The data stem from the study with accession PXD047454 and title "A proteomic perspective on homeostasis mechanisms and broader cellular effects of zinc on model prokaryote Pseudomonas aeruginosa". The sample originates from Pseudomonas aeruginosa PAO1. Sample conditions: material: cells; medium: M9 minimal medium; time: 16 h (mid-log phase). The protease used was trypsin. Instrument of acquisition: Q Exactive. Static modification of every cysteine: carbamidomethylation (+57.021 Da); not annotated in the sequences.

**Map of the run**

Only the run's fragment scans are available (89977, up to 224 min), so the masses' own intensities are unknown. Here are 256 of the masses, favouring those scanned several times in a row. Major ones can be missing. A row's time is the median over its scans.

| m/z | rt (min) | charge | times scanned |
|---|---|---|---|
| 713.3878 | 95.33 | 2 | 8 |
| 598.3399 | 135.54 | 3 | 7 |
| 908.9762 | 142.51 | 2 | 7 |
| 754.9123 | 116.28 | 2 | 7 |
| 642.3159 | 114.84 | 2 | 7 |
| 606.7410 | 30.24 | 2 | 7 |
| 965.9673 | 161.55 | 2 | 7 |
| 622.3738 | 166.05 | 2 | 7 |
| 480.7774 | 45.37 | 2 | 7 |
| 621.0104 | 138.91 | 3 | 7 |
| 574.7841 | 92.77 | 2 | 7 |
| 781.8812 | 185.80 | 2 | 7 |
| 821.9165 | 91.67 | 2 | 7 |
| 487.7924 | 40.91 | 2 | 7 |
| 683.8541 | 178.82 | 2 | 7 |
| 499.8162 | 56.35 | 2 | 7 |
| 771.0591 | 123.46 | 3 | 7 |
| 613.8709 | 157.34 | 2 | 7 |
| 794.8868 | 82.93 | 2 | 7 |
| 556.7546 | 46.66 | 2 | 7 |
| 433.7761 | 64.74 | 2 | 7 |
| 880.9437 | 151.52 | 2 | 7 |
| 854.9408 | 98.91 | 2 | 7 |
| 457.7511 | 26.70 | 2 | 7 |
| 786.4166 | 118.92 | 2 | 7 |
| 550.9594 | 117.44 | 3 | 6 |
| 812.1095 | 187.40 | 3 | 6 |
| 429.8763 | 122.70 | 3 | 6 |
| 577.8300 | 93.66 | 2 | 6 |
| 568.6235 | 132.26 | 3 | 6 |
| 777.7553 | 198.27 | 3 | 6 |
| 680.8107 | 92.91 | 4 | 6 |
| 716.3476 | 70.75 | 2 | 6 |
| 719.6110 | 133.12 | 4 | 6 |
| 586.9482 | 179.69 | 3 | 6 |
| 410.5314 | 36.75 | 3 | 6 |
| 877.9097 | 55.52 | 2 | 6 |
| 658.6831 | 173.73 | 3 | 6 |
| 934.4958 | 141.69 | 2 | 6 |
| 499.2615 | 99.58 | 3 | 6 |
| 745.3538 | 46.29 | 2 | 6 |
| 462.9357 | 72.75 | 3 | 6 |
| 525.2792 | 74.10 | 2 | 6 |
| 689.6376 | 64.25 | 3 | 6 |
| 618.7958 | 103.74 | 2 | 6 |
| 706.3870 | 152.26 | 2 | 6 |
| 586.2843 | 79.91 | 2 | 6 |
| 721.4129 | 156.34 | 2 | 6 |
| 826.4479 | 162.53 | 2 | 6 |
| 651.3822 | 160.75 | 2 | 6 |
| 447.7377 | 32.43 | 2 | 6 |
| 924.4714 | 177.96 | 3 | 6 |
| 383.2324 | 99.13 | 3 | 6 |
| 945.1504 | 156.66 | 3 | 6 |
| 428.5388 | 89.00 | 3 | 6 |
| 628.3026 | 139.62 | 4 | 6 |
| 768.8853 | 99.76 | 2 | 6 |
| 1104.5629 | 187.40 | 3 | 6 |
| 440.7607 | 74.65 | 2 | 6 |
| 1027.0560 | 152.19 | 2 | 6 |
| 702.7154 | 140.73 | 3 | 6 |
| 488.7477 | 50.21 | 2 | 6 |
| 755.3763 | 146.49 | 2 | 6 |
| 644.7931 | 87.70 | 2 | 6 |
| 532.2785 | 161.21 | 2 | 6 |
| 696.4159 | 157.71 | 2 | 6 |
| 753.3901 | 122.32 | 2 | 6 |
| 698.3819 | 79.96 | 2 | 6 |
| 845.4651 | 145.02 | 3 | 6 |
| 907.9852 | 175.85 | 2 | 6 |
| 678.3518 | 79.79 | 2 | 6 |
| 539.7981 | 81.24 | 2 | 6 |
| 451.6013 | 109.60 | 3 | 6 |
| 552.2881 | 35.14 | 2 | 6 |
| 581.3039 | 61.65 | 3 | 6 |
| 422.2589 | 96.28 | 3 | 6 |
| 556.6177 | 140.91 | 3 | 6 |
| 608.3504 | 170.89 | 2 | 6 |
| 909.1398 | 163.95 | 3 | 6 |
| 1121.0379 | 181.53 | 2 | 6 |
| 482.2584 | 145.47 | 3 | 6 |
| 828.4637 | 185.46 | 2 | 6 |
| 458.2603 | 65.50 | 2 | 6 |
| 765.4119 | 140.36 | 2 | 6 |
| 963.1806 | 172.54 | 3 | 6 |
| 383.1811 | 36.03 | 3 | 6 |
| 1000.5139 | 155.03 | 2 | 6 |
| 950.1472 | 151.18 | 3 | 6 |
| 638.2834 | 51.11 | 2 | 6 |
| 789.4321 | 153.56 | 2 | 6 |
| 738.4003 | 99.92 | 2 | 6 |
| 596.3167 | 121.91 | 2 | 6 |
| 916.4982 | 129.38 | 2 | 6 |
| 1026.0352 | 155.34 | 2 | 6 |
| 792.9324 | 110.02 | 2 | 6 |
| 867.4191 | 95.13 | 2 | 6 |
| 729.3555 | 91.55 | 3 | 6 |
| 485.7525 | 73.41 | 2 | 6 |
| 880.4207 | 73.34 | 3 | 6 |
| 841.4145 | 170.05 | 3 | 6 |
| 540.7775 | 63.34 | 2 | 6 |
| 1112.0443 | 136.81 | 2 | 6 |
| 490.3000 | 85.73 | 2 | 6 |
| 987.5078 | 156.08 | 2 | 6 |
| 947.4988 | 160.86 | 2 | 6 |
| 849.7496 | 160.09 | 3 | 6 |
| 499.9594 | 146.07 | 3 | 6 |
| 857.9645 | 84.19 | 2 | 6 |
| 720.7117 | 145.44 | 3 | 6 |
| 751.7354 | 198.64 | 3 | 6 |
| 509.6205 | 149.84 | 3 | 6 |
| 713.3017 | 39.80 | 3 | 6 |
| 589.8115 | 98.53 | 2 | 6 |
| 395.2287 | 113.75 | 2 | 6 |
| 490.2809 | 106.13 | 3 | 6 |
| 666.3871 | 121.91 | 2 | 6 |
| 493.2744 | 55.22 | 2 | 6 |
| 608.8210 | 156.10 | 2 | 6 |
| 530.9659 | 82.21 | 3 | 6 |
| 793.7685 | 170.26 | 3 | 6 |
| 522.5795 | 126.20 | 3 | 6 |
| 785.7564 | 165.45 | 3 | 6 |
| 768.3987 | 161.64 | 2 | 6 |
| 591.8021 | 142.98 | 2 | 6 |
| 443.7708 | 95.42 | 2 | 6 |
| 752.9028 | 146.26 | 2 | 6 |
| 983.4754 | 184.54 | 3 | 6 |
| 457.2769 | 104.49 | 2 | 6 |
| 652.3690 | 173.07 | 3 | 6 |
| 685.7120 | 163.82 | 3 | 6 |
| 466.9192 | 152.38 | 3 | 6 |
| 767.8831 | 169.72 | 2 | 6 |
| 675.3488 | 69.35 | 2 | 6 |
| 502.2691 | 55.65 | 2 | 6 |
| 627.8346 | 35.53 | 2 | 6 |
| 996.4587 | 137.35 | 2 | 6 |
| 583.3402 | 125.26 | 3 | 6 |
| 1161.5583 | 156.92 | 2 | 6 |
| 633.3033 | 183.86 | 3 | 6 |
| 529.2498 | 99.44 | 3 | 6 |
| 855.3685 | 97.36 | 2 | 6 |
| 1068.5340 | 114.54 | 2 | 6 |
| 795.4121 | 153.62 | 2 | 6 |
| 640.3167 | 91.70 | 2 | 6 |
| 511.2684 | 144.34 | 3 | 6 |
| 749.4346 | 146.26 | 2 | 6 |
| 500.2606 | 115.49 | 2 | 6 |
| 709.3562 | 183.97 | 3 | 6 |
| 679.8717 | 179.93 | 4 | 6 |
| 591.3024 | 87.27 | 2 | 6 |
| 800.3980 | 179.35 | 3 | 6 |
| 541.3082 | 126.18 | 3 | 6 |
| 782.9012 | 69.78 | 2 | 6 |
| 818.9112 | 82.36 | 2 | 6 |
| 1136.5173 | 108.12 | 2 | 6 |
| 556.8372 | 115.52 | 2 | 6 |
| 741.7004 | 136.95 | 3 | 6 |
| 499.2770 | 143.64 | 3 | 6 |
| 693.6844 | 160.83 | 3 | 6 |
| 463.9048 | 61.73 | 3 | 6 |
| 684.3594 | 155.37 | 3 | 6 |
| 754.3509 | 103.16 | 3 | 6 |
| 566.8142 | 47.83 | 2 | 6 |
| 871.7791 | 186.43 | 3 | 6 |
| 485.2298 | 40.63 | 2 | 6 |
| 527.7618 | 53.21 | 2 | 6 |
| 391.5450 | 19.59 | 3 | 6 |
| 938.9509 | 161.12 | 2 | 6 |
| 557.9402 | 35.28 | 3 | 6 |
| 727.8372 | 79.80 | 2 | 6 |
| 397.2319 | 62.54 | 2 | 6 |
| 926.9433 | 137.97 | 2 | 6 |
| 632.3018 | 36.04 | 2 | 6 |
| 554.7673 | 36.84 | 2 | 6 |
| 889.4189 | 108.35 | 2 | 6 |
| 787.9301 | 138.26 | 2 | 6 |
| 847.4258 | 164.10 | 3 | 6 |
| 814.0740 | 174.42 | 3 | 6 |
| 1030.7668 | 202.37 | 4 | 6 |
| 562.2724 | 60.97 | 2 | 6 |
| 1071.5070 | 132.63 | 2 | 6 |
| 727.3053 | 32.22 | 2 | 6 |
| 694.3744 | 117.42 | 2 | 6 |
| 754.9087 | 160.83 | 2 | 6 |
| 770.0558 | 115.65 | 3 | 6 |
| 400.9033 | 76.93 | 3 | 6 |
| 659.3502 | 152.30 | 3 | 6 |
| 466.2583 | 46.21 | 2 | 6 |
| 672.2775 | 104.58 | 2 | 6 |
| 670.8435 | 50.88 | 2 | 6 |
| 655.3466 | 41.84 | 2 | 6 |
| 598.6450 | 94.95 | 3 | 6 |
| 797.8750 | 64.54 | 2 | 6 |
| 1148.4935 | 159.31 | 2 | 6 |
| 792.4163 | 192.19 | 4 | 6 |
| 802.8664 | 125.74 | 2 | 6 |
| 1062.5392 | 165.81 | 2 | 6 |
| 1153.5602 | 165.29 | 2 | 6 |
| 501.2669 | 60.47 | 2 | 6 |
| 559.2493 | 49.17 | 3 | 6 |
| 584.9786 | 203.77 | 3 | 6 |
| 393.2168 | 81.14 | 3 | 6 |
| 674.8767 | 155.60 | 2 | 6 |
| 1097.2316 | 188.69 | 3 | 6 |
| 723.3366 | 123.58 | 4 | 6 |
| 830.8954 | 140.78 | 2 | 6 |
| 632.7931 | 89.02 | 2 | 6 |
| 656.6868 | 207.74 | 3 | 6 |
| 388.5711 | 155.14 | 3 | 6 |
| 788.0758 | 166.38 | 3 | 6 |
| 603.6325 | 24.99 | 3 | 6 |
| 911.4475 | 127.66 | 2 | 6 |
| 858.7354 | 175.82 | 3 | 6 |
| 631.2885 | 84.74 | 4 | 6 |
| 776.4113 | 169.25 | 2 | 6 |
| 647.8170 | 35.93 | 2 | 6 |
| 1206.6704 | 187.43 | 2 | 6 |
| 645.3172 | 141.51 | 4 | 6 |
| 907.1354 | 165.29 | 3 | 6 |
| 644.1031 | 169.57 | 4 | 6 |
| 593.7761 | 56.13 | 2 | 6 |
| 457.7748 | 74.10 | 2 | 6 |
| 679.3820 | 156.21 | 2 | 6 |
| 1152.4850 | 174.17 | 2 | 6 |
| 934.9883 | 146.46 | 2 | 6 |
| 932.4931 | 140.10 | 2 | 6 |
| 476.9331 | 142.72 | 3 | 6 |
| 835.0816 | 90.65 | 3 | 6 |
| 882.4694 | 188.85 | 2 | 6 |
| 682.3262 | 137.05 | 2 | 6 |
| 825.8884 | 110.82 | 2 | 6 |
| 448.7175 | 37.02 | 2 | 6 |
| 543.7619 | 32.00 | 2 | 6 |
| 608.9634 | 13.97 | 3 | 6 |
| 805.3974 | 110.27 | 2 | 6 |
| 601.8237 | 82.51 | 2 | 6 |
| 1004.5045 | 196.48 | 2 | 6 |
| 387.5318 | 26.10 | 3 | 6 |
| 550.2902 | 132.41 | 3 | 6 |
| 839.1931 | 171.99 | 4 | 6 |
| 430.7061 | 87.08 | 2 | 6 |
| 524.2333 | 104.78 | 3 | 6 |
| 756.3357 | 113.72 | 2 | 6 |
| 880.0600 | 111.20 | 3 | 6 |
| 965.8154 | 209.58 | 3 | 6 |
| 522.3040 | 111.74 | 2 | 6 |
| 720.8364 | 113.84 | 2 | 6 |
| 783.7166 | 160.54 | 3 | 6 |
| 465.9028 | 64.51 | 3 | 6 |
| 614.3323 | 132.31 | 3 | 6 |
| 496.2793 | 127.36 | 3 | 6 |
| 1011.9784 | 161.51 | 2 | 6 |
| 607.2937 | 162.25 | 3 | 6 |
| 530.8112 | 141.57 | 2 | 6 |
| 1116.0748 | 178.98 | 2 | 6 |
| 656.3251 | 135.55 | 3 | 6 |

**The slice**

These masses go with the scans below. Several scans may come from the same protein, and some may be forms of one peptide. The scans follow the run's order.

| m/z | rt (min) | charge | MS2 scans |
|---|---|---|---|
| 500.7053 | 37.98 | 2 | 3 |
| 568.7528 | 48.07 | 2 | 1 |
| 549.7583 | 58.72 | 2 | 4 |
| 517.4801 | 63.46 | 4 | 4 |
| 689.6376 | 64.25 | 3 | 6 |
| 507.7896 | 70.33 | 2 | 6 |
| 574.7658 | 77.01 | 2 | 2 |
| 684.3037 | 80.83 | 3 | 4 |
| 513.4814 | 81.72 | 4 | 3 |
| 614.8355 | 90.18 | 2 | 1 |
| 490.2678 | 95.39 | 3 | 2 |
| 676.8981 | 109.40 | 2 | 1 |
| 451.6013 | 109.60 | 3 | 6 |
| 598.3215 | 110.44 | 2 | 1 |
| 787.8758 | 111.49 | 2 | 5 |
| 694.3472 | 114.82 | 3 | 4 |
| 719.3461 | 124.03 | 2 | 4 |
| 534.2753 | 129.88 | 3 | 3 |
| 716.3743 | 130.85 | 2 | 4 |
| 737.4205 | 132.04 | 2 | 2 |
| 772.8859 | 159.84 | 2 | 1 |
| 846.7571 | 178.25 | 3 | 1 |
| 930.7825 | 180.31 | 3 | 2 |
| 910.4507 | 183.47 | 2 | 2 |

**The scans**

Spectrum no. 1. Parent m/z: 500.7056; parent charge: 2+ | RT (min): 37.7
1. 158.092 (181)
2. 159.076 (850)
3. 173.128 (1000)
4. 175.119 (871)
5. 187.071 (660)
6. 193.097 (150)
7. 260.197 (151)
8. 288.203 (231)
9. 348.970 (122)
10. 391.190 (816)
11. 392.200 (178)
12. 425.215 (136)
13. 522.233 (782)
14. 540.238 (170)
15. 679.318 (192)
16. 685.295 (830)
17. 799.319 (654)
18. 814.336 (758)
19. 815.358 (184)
Marked peaks: 175.12 is y1 +R, 391.19 is y3 +SE, 522.23 is y4 +M, 685.30 is y5 +Y, 814.34 is y6 +E, 187.07 is b2 +GE, 158.09 is y1-NH3, 159.08 is a2
Proposed peptide: GEEYMSER
Confidence in the match: high
Protein: RNA polymerase-binding transcription factor DksA (dksA, G3XD14)

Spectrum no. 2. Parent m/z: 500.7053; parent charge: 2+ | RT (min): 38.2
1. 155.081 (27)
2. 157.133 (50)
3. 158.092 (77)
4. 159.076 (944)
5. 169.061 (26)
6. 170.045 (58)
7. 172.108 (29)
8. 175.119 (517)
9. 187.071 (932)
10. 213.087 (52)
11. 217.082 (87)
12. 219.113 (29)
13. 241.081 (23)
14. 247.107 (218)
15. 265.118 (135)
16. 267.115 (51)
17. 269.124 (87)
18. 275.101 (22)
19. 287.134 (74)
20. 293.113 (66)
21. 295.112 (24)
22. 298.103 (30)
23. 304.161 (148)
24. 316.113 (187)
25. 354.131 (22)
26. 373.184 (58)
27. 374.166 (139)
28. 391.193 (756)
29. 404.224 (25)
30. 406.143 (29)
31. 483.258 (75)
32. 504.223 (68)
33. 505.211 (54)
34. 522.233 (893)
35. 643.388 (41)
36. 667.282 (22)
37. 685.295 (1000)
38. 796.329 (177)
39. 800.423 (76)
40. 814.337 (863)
Same precursor as scan 1. Shared peaks include that scan's b2, y1, y3, y4, y5 and y6.
Marked peaks: 175.12 is y1 +R, 304.16 is y2 +E, 391.19 is y3 +S, 522.23 is y4 +M, 685.30 is y5 +Y, 814.34 is y6 +E, 187.07 is b2 +GE, 316.11 is b3 +E, 158.09 is y1-NH3, 287.13 is y2-NH3, 373.18 is y3-H2O, 374.17 is y3-NH3, 504.22 is y4-H2O, 505.21 is y4-NH3, 667.28 is y5-H2O, 796.33 is y6-H2O, 169.06 is b2-H2O, 298.10 is b3-H2O, 159.08 is a2, 217.08 is int SE, 265.12 is int EY-CO, 267.12 is int YM-CO, 275.10 is int EY-H2O, 293.11 is int EY, 295.11 is int YM
Proposed peptide: GEEYMSER
Confidence in the match: high
Protein: RNA polymerase-binding transcription factor DksA (dksA, G3XD14)

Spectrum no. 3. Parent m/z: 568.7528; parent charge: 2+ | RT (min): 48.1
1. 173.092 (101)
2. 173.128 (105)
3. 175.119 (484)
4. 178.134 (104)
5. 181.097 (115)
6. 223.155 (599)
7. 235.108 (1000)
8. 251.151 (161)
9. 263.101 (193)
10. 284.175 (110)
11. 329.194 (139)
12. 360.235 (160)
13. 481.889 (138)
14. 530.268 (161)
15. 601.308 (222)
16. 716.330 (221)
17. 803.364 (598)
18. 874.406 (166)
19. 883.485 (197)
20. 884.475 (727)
Marked peaks: 175.12 is y1 +R, 329.19 is y3 +PG, 530.27 is y5 +SN, 601.31 is y6 +A, 716.33 is y7 +D, 803.36 is y8 +S, 874.41 is y9 +A, 263.10 is b2 +DF, 235.11 is a2
Proposed peptide: DFASDASNPGR
Confidence in the match: high
Protein: POTRA domain-containing protein (PA4624, Q9HVG7)

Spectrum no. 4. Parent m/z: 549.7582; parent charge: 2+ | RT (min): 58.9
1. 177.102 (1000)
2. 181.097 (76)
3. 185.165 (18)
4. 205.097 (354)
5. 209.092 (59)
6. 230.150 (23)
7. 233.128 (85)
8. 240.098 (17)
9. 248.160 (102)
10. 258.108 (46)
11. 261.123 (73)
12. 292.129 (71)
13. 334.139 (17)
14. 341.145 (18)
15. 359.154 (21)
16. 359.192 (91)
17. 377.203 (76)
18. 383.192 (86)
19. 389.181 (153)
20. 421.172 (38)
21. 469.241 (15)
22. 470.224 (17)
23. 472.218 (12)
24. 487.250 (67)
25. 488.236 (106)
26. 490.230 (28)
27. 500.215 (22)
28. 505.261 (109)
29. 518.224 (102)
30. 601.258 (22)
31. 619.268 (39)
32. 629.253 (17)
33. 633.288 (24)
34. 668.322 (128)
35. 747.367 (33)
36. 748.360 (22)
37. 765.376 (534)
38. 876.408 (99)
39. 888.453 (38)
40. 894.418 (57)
Marked peaks: 248.16 is y2 +TK, 377.20 is y3 +E, 505.26 is y4 +Q, 668.32 is y5 +Y, 765.38 is y6 +P, 383.19 is y6 2+, 894.42 is y7 +E, 205.10 is b2 +GF, 334.14 is b3 +E, 230.15 is y2-H2O, 359.19 is y3-H2O, 487.25 is y4-H2O, 488.24 is y4-NH3, 747.37 is y6-H2O, 876.41 is y7-H2O, 177.10 is a2, 233.13 is int PY-CO, 240.10 is int QE-H2O, 258.11 is int QE, 261.12 is int PY, 292.13 is int YQ, 341.15 is int QET-H2O, 359.15 is int QET, 389.18 is int PYQ, 421.17 is int YQE, 518.22 is int EPYQ, 619.27 is int PYQET
Proposed peptide: GFEPYQETK
Confidence in the match: high
Protein: RNA polymerase-binding transcription factor DksA (dksA, G3XD14)

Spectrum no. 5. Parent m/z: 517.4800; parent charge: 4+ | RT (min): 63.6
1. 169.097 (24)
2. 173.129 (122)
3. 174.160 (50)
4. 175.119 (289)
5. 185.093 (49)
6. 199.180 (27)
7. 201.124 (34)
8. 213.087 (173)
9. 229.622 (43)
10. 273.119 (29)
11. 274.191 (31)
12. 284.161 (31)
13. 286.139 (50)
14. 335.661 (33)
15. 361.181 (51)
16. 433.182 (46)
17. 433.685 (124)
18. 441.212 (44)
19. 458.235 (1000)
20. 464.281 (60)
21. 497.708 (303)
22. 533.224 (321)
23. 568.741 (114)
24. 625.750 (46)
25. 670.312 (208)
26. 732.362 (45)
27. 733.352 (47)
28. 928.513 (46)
Marked peaks: 175.12 is y1 +R, 361.18 is y3 +AD, 458.24 is y4 +P, 229.62 is y4 2+, 670.31 is y6 +PD, 335.66 is y6 2+, 201.12 is b2 +TV, 433.18 is b7 2+, 497.71 is b8 2+ +E, 533.22 is b9 2+ +A, 568.74 is b10 2+ +A, 273.12 is y2-NH3, 441.21 is y4-NH3, 173.13 is a2, 169.10 is int PA, 185.09 is int PD-CO, 213.09 is int PD
Proposed peptide: TVHHM[Oxidation]QDEAANFPDPADR
Confidence in the match: high
Protein: RNA polymerase-binding transcription factor DksA (dksA, G3XD14)

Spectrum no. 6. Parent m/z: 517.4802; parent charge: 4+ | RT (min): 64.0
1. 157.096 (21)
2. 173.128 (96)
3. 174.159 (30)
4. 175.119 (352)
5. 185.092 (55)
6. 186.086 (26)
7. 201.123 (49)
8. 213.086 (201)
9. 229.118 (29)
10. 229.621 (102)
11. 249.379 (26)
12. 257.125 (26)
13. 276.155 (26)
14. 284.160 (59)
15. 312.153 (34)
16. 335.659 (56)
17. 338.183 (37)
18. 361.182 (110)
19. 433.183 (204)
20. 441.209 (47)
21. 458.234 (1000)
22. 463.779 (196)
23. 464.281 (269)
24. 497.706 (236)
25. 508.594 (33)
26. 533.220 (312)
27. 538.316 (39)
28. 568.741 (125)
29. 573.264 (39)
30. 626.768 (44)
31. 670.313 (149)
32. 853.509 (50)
Same precursor as scan 5 and at about the same time. The peaks in common include scan 5's b9 2+, b10 2+, y1, y3, y4, y4 2+, y6 and y6 2+.
Marked peaks: 175.12 is y1 +R, 361.18 is y3 +AD, 458.23 is y4 +P, 229.62 is y4 2+, 573.26 is y5 +D, 670.31 is y6 +P, 335.66 is y6 2+, 201.12 is b2 +TV, 338.18 is b3 +H, 433.18 is b7 2+, 497.71 is b8 2+ +E, 533.22 is b9 2+ +A, 568.74 is b10 2+ +A, 441.21 is y4-NH3, 229.12 is b4-H2O 2+, 173.13 is a2, 185.09 is int PD-CO, 186.09 is int AN, 213.09 is int PD, 257.13 is int AAN
Proposed peptide: TVHHM[Oxidation]QDEAANFPDPADR
Confidence in the match: high
Protein: RNA polymerase-binding transcription factor DksA (dksA, G3XD14)

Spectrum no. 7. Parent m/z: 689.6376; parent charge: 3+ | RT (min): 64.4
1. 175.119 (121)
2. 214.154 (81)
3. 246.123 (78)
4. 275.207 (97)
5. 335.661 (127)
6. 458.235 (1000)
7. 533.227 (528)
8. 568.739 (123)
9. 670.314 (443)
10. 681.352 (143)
The same neutral mass as scan 5, at another charge. Recurring here: scan 5's b9 2+, b10 2+, y1, y4, y6 and y6 2+.
Marked peaks: 175.12 is y1 +R, 458.24 is y4 +PAD, 670.31 is y6 +PD, 335.66 is y6 2+, 533.23 is b9 2+, 568.74 is b10 2+ +A
Proposed peptide: TVHHM[Oxidation]QDEAANFPDPADR
Confidence in the match: fairly high
Protein: RNA polymerase-binding transcription factor DksA (dksA, G3XD14)

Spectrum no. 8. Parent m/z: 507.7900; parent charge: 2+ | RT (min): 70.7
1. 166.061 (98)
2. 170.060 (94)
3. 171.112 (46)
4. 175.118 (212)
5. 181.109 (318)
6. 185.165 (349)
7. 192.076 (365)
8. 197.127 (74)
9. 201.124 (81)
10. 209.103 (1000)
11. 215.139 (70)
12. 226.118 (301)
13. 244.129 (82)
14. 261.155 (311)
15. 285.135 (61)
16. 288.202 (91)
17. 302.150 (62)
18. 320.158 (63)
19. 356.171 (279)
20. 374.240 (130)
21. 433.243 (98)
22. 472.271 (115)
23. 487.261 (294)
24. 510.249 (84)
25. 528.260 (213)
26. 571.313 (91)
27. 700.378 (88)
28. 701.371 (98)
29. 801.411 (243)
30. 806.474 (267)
Marked peaks: 261.16 is y2 +NK, 374.24 is y3 +L, 806.47 is y7, 472.27 is y8 2+ +H, 209.10 is b2 +AH, 356.17 is b3 +F, 528.26 is b5 +TA, 244.13 is y2-NH3, 510.25 is b5-H2O, 181.11 is a2, 285.14 is int HF, 302.15 is int FTA-H2O, 320.16 is int FTA, 433.24 is int FTAI
Proposed peptide: AHFTAILNK
Confidence in the match: high
Protein: RNA polymerase-binding transcription factor DksA (dksA, G3XD14)

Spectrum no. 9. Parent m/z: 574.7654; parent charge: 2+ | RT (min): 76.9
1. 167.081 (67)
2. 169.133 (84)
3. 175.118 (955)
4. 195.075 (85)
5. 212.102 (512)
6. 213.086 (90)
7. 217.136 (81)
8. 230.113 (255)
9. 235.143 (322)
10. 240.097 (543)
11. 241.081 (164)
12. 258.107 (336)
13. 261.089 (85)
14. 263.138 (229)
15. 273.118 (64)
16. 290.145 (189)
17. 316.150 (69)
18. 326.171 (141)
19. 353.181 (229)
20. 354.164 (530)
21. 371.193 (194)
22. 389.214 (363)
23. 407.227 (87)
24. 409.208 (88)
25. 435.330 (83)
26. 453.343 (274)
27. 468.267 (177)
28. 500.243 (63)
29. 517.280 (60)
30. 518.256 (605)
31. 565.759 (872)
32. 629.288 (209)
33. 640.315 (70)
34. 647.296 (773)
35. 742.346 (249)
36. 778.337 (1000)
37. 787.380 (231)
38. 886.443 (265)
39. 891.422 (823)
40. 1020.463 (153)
Marked peaks: 175.12 is y1 +R, 290.15 is y2 +D, 389.21 is y3 +V, 518.26 is y4 +E, 647.30 is y5 +E, 778.34 is y6 +M, 891.42 is y7 +L, 1020.46 is y8 +E, 258.11 is b2 +QE, 371.19 is b3 +L, 273.12 is y2-NH3, 500.24 is y4-H2O, 629.29 is y5-H2O, 240.10 is b2-H2O, 241.08 is b2-NH3, 353.18 is b3-H2O, 354.16 is b3-NH3, 230.11 is a2, 565.76 is parent-H2O 2+, 261.09 is int ME
Proposed peptide: QELMEEVDR
Confidence in the match: high
Protein: RNA polymerase-binding transcription factor DksA (dksA, G3XD14)

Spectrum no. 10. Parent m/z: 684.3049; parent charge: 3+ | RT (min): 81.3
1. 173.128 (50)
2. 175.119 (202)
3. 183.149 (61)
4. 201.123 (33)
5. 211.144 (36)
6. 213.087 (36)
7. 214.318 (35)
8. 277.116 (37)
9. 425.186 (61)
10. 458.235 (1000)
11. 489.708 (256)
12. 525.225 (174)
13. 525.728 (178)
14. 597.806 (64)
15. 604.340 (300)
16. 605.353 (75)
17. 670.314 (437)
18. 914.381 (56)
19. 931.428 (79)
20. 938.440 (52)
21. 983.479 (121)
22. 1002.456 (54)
Against scan 5, this peptide measures about 16.00 Da lighter. Recurring here: that scan's b2, y1, y4 and y6. Moved by the same mass, divided by the ion's charge: scan 5's b7 2+ to 425.19, b8 2+ to 489.71, b9 2+ to 525.23.
Marked peaks: 175.12 is y1 +R, 458.24 is y4 +PAD, 670.31 is y6 +PD, 931.43 is y8 +NF, 1002.46 is y9 +A, 201.12 is b2 +TV, 425.19 is b7 2+, 489.71 is b8 2+ +E, 525.23 is b9 2+ +A, 173.13 is a2, 213.09 is int PD, 525.73 is b9 2+ isotope
Proposed peptide: TVHHMQDEAANFPDPADR
Confidence in the match: fairly high
Protein: RNA polymerase-binding transcription factor DksA (dksA, G3XD14)

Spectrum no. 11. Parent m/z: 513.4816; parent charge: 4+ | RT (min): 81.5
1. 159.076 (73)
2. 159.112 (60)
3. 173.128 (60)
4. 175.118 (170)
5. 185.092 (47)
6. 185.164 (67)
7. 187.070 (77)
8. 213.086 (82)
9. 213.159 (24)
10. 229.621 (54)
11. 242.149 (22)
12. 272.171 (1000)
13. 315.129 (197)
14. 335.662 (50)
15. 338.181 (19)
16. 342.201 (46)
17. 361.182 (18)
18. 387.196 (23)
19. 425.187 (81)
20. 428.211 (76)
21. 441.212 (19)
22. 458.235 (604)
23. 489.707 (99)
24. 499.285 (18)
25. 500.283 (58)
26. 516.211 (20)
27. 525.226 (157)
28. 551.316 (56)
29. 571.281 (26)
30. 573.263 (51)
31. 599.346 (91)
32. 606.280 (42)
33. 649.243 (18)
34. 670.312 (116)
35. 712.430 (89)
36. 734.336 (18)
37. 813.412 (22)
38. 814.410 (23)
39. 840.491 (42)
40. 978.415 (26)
The same neutral mass as scan 10, at another charge and at about the same time. The peaks in common include scan 10's b7 2+, b8 2+, b9 2+, y1, y4 and y6.
Marked peaks: 175.12 is y1 +R, 361.18 is y3 +AD, 458.24 is y4 +P, 229.62 is y4 2+, 573.26 is y5 +D, 670.31 is y6 +P, 335.66 is y6 2+, 338.18 is b3 +TVH, 606.28 is b5 +HM, 734.34 is b6 +Q, 425.19 is b7 2+ +D, 978.42 is b8 +E, 489.71 is b8 2+, 525.23 is b9 2+ +A, 441.21 is y4-NH3, 173.13 is a2, 159.08 is int AD-CO, 185.09 is int PD-CO, 187.07 is int AD, 213.09 is int PD
Proposed peptide: TVHHMQDEAANFPDPADR
Confidence in the match: high
Protein: RNA polymerase-binding transcription factor DksA (dksA, G3XD14)

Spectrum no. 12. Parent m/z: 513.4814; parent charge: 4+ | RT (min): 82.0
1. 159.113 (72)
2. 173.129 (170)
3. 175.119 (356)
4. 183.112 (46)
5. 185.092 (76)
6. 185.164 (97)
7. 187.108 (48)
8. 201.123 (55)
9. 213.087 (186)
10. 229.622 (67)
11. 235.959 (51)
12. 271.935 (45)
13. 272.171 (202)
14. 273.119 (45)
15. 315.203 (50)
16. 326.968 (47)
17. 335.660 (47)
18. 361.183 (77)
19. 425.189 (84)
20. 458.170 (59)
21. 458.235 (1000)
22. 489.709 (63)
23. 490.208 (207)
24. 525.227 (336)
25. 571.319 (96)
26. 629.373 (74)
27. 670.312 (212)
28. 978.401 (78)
Same precursor as scan 11. The peaks in common include that scan's b8 2+, b9 2+, y1, y3, y4, y4 2+, y6 and y6 2+.
Marked peaks: 175.12 is y1 +R, 361.18 is y3 +AD, 458.24 is y4 +P, 229.62 is y4 2+, 670.31 is y6 +PD, 335.66 is y6 2+, 201.12 is b2 +TV, 425.19 is b7 2+, 978.40 is b8 +E, 489.71 is b8 2+, 525.23 is b9 2+ +A, 273.12 is y2-NH3, 183.11 is b2-H2O, 173.13 is a2, 185.09 is int PD-CO, 213.09 is int PD
Proposed peptide: TVHHMQDEAANFPDPADR
Confidence in the match: fairly high
Protein: RNA polymerase-binding transcription factor DksA (dksA, G3XD14)

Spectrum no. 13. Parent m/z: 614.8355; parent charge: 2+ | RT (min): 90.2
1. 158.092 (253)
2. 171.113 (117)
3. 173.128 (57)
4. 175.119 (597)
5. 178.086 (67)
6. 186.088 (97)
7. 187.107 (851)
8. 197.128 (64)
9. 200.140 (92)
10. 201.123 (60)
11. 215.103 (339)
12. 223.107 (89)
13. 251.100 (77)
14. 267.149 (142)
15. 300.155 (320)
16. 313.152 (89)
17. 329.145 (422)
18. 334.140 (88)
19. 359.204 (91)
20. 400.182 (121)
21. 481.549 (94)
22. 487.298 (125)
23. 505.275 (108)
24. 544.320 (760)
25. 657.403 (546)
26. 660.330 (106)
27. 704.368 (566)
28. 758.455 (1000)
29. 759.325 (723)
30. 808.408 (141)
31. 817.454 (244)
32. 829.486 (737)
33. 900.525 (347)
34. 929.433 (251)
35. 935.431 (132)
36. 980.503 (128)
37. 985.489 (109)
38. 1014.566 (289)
Marked peaks: 175.12 is y1 +R, 487.30 is y5, 544.32 is y6 +G, 657.40 is y7 +L, 758.46 is y8 +T, 829.49 is y9 +A, 900.53 is y10 +A, 1014.57 is y11 +N, 215.10 is b2 +DV, 329.15 is b3 +N, 400.18 is b4 +A, 158.09 is y1-NH3, 187.11 is a2, 171.11 is int LG, 186.09 is int NA
Proposed peptide: DVNAATLGAAAVR
Confidence in the match: high
Protein: Probable acyl-CoA thiolase (PA2553, Q9I0T1)

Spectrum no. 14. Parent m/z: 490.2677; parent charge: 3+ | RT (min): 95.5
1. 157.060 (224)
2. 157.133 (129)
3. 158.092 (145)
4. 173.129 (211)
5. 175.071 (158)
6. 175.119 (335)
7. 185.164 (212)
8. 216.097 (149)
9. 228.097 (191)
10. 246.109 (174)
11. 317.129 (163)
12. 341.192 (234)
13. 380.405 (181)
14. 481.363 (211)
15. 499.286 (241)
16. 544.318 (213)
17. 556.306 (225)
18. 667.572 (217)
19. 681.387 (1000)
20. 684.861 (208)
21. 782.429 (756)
Marked peaks: 175.12 is y1 +R, 544.32 is y5, 681.39 is y6 +H, 341.19 is y6 2+, 782.43 is y7 +T, 175.07 is b2 +SS, 246.11 is b3 +A, 158.09 is y1-NH3, 157.06 is b2-H2O, 228.10 is b3-H2O, 216.10 is int NT
Proposed peptide: SSALNTLTHANLAR
Confidence in the match: fairly high
Protein: Probable GTP-binding protein EngB (engB, Q9HT81)

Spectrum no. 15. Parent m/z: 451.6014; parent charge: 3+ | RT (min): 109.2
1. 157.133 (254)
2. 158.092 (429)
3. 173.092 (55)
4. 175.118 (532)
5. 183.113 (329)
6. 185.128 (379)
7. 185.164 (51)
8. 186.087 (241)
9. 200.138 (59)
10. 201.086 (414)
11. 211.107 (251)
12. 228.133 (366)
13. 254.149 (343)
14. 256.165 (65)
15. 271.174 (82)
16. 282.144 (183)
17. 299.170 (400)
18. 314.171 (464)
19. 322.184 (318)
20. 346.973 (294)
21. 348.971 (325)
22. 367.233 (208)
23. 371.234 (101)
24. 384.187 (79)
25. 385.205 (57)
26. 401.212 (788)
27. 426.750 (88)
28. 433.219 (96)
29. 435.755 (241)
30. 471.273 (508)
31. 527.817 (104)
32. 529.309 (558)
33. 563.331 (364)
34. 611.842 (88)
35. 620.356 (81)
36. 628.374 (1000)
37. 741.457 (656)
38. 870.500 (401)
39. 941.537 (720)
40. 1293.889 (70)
Marked peaks: 175.12 is y1 +R, 401.21 is y3 +PE, 529.31 is y4 +K, 628.37 is y5 +V, 741.46 is y6 +I, 371.23 is y6 2+, 870.50 is y7 +E, 435.76 is y7 2+, 941.54 is y8 +A, 471.27 is y8 2+, 527.82 is y9 2+ +L, 563.33 is y10 2+ +A, 620.36 is y11 2+ +N, 228.13 is b2 +LN, 299.17 is b3 +A, 158.09 is y1-NH3, 384.19 is y3-NH3, 426.75 is y7-H2O 2+, 611.84 is y11-NH3 2+, 211.11 is b2-NH3, 282.14 is b3-NH3, 200.14 is a2, 271.17 is a3, 157.13 is int AL-CO, 173.09 is int AE-CO, 185.13 is int AL, 186.09 is int NA, 201.09 is int AE, 256.17 is int ALA, 314.17 is int LAE, 385.21 is int ALAE
Proposed peptide: LNALAEIVKPER
Confidence in the match: high
Protein: Ribosome-binding ATPase YchF (ychF, Q9HVC2)

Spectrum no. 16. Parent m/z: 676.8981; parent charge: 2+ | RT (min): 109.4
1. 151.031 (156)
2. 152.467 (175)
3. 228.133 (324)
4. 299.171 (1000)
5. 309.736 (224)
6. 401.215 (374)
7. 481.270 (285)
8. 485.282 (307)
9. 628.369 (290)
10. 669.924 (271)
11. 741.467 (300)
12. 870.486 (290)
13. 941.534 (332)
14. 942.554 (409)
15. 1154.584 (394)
The same neutral mass as scan 15, in a different charge state and at about the same time. The peaks in common include that scan's b2, b3, y3, y5, y6 and y8.
Marked peaks: 401.22 is y3 +PER, 628.37 is y5 +VK, 741.47 is y6 +I, 941.53 is y8 +AE, 228.13 is b2 +LN, 299.17 is b3 +A
Proposed peptide: LNALAEIVKPER
Confidence in the match: high
Protein: Ribosome-binding ATPase YchF (ychF, Q9HVC2)

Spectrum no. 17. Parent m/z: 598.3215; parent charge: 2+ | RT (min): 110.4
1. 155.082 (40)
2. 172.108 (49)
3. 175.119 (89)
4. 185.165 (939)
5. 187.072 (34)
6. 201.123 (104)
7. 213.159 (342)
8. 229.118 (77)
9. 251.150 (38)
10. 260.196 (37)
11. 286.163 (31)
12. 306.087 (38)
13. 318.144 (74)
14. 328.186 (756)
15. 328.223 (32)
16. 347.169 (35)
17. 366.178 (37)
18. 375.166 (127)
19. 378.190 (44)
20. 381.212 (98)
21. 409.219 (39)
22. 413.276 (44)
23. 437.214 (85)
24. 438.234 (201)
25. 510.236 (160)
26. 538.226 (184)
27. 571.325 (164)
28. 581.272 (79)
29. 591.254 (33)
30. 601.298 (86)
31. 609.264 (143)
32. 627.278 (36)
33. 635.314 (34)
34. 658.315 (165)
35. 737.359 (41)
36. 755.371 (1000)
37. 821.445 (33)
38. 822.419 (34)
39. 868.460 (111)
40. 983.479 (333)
Marked peaks: 381.21 is y3 +YAK, 438.23 is y4 +G, 601.30 is y5 +Y, 658.32 is y6 +G, 755.37 is y7 +P, 378.19 is y7 2+, 868.46 is y8 +L, 983.48 is y9 +D, 213.16 is b2 +LV, 328.19 is b3 +D, 201.12 is y2-NH3, 185.17 is a2, 155.08 is int PG, 229.12 is int DL, 318.14 is int PGY, 375.17 is int PGYG, 538.23 is int PGYGY, 609.26 is int PGYGYA
Proposed peptide: LVDLPGYGYAK
Confidence in the match: high
Protein: Probable GTP-binding protein EngB (engB, Q9HT81)

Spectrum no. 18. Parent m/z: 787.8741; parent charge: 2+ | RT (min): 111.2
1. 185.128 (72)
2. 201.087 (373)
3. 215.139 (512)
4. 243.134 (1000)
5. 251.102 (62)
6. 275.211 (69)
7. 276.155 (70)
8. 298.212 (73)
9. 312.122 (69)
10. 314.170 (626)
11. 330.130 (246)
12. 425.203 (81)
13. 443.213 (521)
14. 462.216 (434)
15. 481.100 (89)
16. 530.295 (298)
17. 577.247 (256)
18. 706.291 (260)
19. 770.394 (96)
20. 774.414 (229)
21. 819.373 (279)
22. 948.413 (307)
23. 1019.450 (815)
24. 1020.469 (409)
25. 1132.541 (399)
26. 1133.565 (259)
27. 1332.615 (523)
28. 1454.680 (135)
Marked peaks: 276.16 is y2 +EK, 462.22 is y4 +GE, 577.25 is y5 +D, 706.29 is y6 +E, 819.37 is y7 +L, 948.41 is y8 +E, 1019.45 is y9 +A, 1132.54 is y10 +I, 1332.62 is y12 +AE, 243.13 is b2 +IE, 314.17 is b3 +A, 443.21 is b4 +E, 425.20 is b4-H2O, 215.14 is a2, 185.13 is int IA, 201.09 is int EA, 330.13 is int EAE
Proposed peptide: IEAEIAELEDGEEK
Confidence in the match: high
Protein: Ribosome-binding ATPase YchF (ychF, Q9HVC2)

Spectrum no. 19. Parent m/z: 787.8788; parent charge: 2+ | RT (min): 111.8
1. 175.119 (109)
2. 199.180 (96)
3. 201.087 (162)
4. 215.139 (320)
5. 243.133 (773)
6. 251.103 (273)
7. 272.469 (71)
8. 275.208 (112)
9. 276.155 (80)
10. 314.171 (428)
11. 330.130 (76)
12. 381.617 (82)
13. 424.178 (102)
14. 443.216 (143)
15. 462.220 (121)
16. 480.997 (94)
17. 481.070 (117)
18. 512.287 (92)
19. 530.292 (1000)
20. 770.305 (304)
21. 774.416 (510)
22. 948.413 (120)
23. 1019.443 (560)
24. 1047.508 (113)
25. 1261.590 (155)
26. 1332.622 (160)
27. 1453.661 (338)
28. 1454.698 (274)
Same precursor as scan 18. Shared peaks include scan 18's b2, b3, b4, y2, y4, y8, y9 and y12.
Marked peaks: 276.16 is y2 +EK, 462.22 is y4 +GE, 948.41 is y8, 1019.44 is y9 +A, 1261.59 is y11 +EI, 1332.62 is y12 +A, 243.13 is b2 +IE, 314.17 is b3 +A, 443.22 is b4 +E, 215.14 is a2, 201.09 is int EA, 330.13 is int EAE
Proposed peptide: IEAEIAELEDGEEK
Confidence in the match: fairly high
Protein: Ribosome-binding ATPase YchF (ychF, Q9HVC2)

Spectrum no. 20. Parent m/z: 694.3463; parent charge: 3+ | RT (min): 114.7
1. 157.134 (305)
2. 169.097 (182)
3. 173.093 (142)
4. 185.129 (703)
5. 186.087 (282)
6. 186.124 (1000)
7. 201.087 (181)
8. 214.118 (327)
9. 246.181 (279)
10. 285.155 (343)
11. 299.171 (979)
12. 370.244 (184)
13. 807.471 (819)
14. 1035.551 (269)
Marked peaks: 246.18 is y2 +VK, 807.47 is y7, 1035.55 is y9 +NN, 185.13 is b2 +IA, 299.17 is b3 +N, 157.13 is a2, 173.09 is int AE-CO, 186.09 is int AN, 186.12 is int NV-CO, 201.09 is int AE, 214.12 is int NV, 285.16 is int ANV
Proposed peptide: IANVAEDGFENNPHLDVVK
Confidence in the match: fairly high
Protein: Ribosome-binding ATPase YchF (ychF, Q9HVC2)

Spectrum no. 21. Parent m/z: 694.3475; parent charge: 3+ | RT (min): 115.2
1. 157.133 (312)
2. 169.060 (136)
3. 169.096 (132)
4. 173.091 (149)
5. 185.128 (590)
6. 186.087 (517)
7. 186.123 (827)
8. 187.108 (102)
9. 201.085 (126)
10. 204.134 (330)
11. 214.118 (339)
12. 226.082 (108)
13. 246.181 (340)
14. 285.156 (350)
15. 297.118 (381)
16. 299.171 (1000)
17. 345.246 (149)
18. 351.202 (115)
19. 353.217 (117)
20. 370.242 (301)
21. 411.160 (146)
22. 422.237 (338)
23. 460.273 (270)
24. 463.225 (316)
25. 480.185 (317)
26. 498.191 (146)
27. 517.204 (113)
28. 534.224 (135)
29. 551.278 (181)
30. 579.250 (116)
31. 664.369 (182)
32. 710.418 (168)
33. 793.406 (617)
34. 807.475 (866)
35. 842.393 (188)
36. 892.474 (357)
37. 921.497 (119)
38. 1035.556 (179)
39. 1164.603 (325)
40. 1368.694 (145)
Same precursor as scan 20. The peaks in common include that scan's b2, b3, y2, y7 and y9.
Marked peaks: 246.18 is y2 +VK, 345.25 is y3 +V, 460.27 is y4 +D, 710.42 is y6 +HL, 807.48 is y7 +P, 1035.56 is y9 +NN, 1164.60 is y10 +E, 1368.69 is y12 +GF, 842.39 is y15 2+ +AED, 185.13 is b2 +IA, 299.17 is b3 +N, 157.13 is a2, 285.16 is int ANV, 463.23 is int PHLD
Proposed peptide: IANVAEDGFENNPHLDVVK
Confidence in the match: high
Protein: Ribosome-binding ATPase YchF (ychF, Q9HVC2)

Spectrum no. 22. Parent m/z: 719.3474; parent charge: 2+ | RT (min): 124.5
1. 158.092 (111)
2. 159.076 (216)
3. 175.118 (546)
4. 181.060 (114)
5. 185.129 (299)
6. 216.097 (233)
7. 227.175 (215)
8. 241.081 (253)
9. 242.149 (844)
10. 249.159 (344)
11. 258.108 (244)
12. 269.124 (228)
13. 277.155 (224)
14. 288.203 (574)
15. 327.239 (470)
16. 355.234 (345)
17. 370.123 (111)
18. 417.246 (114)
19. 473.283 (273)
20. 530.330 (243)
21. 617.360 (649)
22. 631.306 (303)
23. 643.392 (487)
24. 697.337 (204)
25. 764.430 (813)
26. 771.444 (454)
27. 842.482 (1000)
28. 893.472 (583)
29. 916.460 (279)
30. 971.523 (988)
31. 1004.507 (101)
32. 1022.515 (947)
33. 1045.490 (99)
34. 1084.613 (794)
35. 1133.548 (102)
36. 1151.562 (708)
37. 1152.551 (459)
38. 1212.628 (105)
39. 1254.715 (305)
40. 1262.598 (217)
Marked peaks: 175.12 is y1 +R, 288.20 is y2 +L, 417.25 is y3 +E, 530.33 is y4 +L, 617.36 is y5 +S, 764.43 is y6 +F, 893.47 is y7 +E, 1022.52 is y8 +E, 1151.56 is y9 +E, 159.08 is b2 +AS, 158.09 is y1-NH3, 1004.51 is y8-H2O, 1133.55 is y9-H2O, 1262.60 is y10-NH3, 631.31 is y10-H2O 2+, 269.12 is b3-H2O, 216.10 is int SQ, 258.11 is int QE
Proposed peptide: ASQEEEFSLELR
Confidence in the match: high
Protein: RNA polymerase-binding transcription factor DksA (dksA, G3XD14)
Probable co-eluting peptide: IAGLLEAQGIQVAR, 2+, precursor 719.92. Ions: 185.13 is b2, 242.15 is b3, 355.23 is b4, 473.28 is y4, 643.39 is y6, 771.44 is y7, 842.48 is y8, 971.52 is y9, 1084.61 is y10, 1254.72 is y12

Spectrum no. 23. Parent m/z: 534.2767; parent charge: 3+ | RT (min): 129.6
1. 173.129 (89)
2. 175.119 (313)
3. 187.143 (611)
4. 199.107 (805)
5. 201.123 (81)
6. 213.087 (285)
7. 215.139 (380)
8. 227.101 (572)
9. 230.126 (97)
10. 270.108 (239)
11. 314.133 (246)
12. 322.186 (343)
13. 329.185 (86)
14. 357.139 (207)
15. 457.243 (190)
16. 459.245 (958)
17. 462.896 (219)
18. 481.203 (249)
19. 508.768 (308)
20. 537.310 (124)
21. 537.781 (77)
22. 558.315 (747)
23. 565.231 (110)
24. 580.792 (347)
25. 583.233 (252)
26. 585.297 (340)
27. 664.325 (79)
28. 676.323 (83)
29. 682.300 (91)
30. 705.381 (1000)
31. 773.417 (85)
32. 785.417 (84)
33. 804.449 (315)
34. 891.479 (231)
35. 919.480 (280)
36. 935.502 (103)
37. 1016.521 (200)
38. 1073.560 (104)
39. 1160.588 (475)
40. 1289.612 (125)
Marked peaks: none
Proposed peptide: none found

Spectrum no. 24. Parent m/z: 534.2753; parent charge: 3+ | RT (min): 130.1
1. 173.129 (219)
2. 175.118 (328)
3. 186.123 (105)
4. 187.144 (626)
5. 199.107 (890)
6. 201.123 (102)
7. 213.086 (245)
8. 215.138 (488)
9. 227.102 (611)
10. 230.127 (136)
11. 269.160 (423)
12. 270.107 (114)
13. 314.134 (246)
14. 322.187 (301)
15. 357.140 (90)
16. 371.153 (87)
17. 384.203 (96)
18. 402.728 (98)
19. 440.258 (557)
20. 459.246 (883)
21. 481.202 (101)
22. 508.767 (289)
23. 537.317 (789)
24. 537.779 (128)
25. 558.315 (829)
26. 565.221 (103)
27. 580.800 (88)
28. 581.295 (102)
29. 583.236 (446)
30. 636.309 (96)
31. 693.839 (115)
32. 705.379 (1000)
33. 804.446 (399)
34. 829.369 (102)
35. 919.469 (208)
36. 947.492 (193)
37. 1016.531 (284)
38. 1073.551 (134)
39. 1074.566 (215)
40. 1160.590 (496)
Marked peaks: none
Proposed peptide: no confident match

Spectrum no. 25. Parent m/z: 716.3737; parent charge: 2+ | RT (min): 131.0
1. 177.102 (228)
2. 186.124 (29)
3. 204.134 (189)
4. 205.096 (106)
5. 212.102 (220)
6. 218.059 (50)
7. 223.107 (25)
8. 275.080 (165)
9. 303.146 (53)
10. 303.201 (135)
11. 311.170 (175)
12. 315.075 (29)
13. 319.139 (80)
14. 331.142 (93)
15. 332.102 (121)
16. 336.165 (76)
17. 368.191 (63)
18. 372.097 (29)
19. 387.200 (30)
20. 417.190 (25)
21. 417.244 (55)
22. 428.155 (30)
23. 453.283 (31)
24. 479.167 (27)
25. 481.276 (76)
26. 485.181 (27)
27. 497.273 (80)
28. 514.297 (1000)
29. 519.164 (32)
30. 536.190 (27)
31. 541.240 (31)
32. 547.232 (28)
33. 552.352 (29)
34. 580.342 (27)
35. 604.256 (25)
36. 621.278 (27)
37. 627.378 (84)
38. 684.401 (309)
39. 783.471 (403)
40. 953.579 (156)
Marked peaks: 204.13 is y2 +GK, 303.20 is y3 +V, 417.24 is y4 +N, 514.30 is y5 +P, 627.38 is y6 +L, 684.40 is y7 +G, 783.47 is y8 +V, 953.58 is y10 +GI, 205.10 is b2 +GF, 319.14 is b3 +N, 479.17 is b4 +C, 536.19 is b5 +G, 186.12 is y2-H2O, 497.27 is y5-NH3, 519.16 is b5-NH3, 177.10 is a2, 212.10 is int PN, 218.06 is int CG, 275.08 is int NC, 311.17 is int PNV, 331.14 is int CGI, 332.10 is int NCG, 368.19 is int PNVG
Proposed peptide: GFNCGIVGLPNVGK
Confidence in the match: high
Protein: Ribosome-binding ATPase YchF (ychF, Q9HVC2)

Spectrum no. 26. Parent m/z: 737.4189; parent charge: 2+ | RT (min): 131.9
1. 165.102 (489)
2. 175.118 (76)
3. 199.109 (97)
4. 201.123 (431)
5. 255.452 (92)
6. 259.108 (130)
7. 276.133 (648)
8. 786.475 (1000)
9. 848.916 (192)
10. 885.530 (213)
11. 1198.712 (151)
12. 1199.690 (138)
Marked peaks: 786.48 is y8, 885.53 is y9 +V, 1198.71 is y12 +AEI, 276.13 is b2 +FQ, 1199.69 is b11, 259.11 is b2-NH3, 201.12 is int TV
Proposed peptide: FQAEIVPLTVTAGK
Confidence in the match: fairly high
Protein: Probable acyl-CoA thiolase (PA2553, Q9I0T1)

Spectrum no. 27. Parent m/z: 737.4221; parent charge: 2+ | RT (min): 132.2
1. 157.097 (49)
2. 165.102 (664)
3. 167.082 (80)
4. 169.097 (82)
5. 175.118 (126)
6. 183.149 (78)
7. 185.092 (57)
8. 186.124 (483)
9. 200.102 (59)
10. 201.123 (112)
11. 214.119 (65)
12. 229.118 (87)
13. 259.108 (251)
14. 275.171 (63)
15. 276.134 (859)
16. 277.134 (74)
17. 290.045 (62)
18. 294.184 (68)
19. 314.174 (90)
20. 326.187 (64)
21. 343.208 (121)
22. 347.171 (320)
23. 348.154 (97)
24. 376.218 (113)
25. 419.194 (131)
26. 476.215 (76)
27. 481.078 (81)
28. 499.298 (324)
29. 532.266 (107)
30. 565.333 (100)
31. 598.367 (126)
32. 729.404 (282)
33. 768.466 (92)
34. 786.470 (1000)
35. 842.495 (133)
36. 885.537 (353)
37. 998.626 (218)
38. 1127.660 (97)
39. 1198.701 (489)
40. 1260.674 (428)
Same precursor as scan 26 and at about the same time. The peaks in common include scan 26's b2, y8, y9 and y12.
Marked peaks: 275.17 is y3 +AGK, 376.22 is y4 +T, 786.47 is y8, 885.54 is y9 +V, 998.63 is y10 +I, 1127.66 is y11 +E, 1198.70 is y12 +A, 276.13 is b2 +FQ, 347.17 is b3 +A, 476.22 is b4 +E, 186.12 is y2-H2O, 768.47 is y8-H2O, 259.11 is b2-NH3, 200.10 is int QA, 201.12 is int TV
Proposed peptide: FQAEIVPLTVTAGK
Confidence in the match: high
Protein: Probable acyl-CoA thiolase (PA2553, Q9I0T1)
Probable co-eluting peptide: NVPSYALMVGVPAR, 2+, precursor 737.39. Ions: 175.12 is y1, 214.12 is b2, 343.21 is y3, 499.30 is y5, 598.37 is y6, 729.40 is y7, 842.50 is y8, 1260.67 is y12

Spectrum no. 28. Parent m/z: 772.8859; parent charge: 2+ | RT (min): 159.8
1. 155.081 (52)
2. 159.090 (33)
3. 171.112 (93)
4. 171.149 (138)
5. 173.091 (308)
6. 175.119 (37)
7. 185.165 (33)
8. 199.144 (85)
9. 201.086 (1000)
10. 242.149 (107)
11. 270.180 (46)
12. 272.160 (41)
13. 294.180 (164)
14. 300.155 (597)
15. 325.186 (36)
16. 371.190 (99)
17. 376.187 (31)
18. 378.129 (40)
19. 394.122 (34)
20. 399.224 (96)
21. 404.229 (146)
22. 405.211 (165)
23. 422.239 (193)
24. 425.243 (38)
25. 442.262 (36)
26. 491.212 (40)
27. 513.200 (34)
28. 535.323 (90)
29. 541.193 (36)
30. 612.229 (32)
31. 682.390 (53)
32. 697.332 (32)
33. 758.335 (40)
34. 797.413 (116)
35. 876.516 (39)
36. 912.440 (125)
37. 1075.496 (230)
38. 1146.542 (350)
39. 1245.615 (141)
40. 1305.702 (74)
Marked peaks: 294.18 is y2 +FK, 422.24 is y3 +Q, 535.32 is y4 +I, 682.39 is y5 +F, 797.41 is y6 +D, 912.44 is y7 +D, 1075.50 is y8 +Y, 1146.54 is y9 +A, 1245.62 is y10 +V, 201.09 is b2 +AE, 300.16 is b3 +V, 399.22 is b4 +V, 404.23 is y3-H2O, 405.21 is y3-NH3, 173.09 is a2, 272.16 is a3, 171.11 is int VA, 171.15 is int VV-CO, 199.14 is int VV, 242.15 is int IQ, 270.18 is int VVA, 376.19 is int DFI, 378.13 is int DDF, 394.12 is int YDD, 491.21 is int DDFI, 541.19 is int YDDF
Proposed peptide: AEVVAYDDFIQFK
Confidence in the match: high
Protein: Ribosome-binding ATPase YchF (ychF, Q9HVC2)

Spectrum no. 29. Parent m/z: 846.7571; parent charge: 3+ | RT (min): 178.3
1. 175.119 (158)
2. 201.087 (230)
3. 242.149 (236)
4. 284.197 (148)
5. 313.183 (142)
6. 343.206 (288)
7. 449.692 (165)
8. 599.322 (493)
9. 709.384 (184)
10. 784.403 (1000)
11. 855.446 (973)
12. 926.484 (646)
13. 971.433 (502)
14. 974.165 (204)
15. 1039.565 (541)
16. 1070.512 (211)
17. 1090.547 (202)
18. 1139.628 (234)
Marked peaks: 175.12 is y1 +R, 343.21 is y3 +PA, 599.32 is y6 +GQA, 784.40 is y8 +GQ, 855.45 is y9 +A, 926.48 is y10 +A, 1039.57 is y11 +L, 242.15 is b2 +LQ, 313.18 is b3 +A, 971.43 is b9, 1070.51 is b10 +V, 201.09 is int EA, 284.20 is int AVL
Proposed peptide: LQADEVDEAVLGCVLAAGQGQAPAR
Confidence in the match: fairly high
Protein: Probable acyl-CoA thiolase (PA2553, Q9I0T1)

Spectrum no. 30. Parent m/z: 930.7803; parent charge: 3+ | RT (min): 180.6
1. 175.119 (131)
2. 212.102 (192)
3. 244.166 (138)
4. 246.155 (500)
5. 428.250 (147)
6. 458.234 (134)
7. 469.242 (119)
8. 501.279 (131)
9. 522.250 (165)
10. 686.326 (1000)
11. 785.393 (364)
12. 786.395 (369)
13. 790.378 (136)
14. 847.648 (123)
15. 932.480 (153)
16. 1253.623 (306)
Marked peaks: 175.12 is y1 +R, 246.16 is y2 +A, 458.23 is y4 +PD, 686.33 is y6 +PM, 785.39 is y7 +V, 1253.62 is y12, 212.10 is int PN, 786.40 is y7 isotope
Proposed peptide: SGIAAENFPFCTIEPNSGIVPMPDAR
Confidence in the match: fairly high
Protein: Ribosome-binding ATPase YchF (ychF, Q9HVC2)

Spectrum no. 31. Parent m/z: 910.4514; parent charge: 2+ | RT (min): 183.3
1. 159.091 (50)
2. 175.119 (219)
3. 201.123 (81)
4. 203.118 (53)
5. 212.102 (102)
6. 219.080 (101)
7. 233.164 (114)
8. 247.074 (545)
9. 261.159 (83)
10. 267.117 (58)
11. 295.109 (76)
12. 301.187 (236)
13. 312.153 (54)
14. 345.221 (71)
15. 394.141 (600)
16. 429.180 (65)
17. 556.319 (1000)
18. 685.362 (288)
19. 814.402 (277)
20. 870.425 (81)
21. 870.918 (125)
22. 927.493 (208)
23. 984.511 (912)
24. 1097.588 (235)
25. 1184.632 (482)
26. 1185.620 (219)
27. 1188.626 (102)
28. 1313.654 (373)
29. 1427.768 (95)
Marked peaks: 175.12 is y1 +R, 556.32 is y5, 685.36 is y6 +E, 814.40 is y7 +E, 927.49 is y8 +L, 984.51 is y9 +G, 1097.59 is y10 +L, 1184.63 is y11 +S, 1313.65 is y12 +E, 247.07 is b2 +DM, 394.14 is b3 +F, 219.08 is a2, 201.12 is int SL, 233.16 is int FL-CO, 261.16 is int FL
Proposed peptide: DMFLESLGLEEPGLNR
Confidence in the match: high
Protein: Ribosome-binding ATPase YchF (ychF, Q9HVC2)

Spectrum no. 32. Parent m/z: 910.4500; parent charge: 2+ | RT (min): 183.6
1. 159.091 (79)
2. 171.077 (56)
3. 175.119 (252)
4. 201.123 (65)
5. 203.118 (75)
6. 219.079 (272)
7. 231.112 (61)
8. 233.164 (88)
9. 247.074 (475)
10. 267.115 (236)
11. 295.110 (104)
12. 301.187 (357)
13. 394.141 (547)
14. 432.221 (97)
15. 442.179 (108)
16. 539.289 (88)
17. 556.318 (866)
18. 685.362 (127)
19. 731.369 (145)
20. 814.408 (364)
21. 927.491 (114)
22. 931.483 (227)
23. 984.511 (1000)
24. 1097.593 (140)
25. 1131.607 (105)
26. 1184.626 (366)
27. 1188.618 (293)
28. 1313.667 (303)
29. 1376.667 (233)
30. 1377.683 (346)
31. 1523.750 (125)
Same precursor as scan 31 and at about the same time. Recurring here: scan 31's y5, y6, y7, y8, y9, y10, y11 and y12.
Marked peaks: 175.12 is y1 +R, 556.32 is y5, 685.36 is y6 +E, 814.41 is y7 +E, 927.49 is y8 +L, 984.51 is y9 +G, 1097.59 is y10 +L, 1184.63 is y11 +S, 1313.67 is y12 +E, 247.07 is b2 +DM, 394.14 is b3 +F, 539.29 is y5-NH3, 219.08 is a2, 201.12 is int SL
Proposed peptide: DMFLESLGLEEPGLNR
Confidence in the match: high
Protein: Ribosome-binding ATPase YchF (ychF, Q9HVC2)
Probable co-eluting peptide: M[Oxidation]FFGMGSLSLGELAGER, 2+, precursor 909.43. Ions: 295.11 is b2, 432.22 is y4, 442.18 is b3, 731.37 is y7, 931.48 is y9, 1188.62 is y12, 1523.75 is y15

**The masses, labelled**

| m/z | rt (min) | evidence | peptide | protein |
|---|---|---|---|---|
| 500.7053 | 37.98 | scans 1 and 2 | GEEYMSER | dksA |
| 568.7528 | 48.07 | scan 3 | DFASDASNPGR | POTRA domain-containing protein (Q9HVG7) |
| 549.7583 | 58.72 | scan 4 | GFEPYQETK | dksA |
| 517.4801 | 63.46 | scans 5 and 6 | TVHHM[Oxidation]QDEAANFPDPADR | dksA |
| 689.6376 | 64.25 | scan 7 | TVHHM[Oxidation]QDEAANFPDPADR | dksA |
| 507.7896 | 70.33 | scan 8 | AHFTAILNK | dksA |
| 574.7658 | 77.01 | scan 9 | QELMEEVDR | dksA |
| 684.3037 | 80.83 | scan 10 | TVHHMQDEAANFPDPADR | dksA |
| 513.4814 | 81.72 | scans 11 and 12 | TVHHMQDEAANFPDPADR | dksA |
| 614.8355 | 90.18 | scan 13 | DVNAATLGAAAVR | Probable acyl-CoA thiolase (Q9I0T1) |
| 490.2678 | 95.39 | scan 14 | SSALNTLTHANLAR | engB |
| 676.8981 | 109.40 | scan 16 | LNALAEIVKPER | ychF |
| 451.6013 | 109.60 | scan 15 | LNALAEIVKPER | ychF |
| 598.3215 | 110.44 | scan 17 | LVDLPGYGYAK | engB |
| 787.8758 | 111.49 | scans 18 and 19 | IEAEIAELEDGEEK | ychF |
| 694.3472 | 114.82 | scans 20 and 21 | IANVAEDGFENNPHLDVVK | ychF |
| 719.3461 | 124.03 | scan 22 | ASQEEEFSLELR | dksA |
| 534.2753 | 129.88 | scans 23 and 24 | unknown | - |
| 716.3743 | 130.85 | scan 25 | GFNCGIVGLPNVGK | ychF |
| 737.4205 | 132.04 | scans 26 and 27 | FQAEIVPLTVTAGK | Probable acyl-CoA thiolase (Q9I0T1) |
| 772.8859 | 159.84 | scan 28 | AEVVAYDDFIQFK | ychF |
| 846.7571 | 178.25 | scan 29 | LQADEVDEAVLGCVLAAGQGQAPAR | Probable acyl-CoA thiolase (Q9I0T1) |
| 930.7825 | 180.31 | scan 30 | SGIAAENFPFCTIEPNSGIVPMPDAR | ychF |
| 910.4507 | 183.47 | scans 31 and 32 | DMFLESLGLEEPGLNR | ychF |

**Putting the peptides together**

- Scans 1, 2, 4, 5, 6, 7, 8, 9, 10, 11, 12 and 22: 6 peptides of RNA polymerase-binding transcription factor DksA (dksA, G3XD14). These scans cover residues 16-32, 35-43 and 46-84 of its 148 residues.
- Scans 13, 26, 27 and 29: 3 peptides of Probable acyl-CoA thiolase (PA2553, Q9I0T1). These scans cover residues 26-38, 46-70 and 199-212 of its 396 residues.
- Scans 14 and 17: 2 peptides of Probable GTP-binding protein EngB (engB, Q9HT81). These scans cover residues 45-58 and 80-90 of its 215 residues.
- Scans 15, 16, 18, 19, 20, 21, 25, 28, 30, 31 and 32: 7 peptides of Ribosome-binding ATPase YchF (ychF, Q9HVC2). These scans cover residues 2-15, 25-62, 207-225, 242-271 and 322-334 of its 366 residues.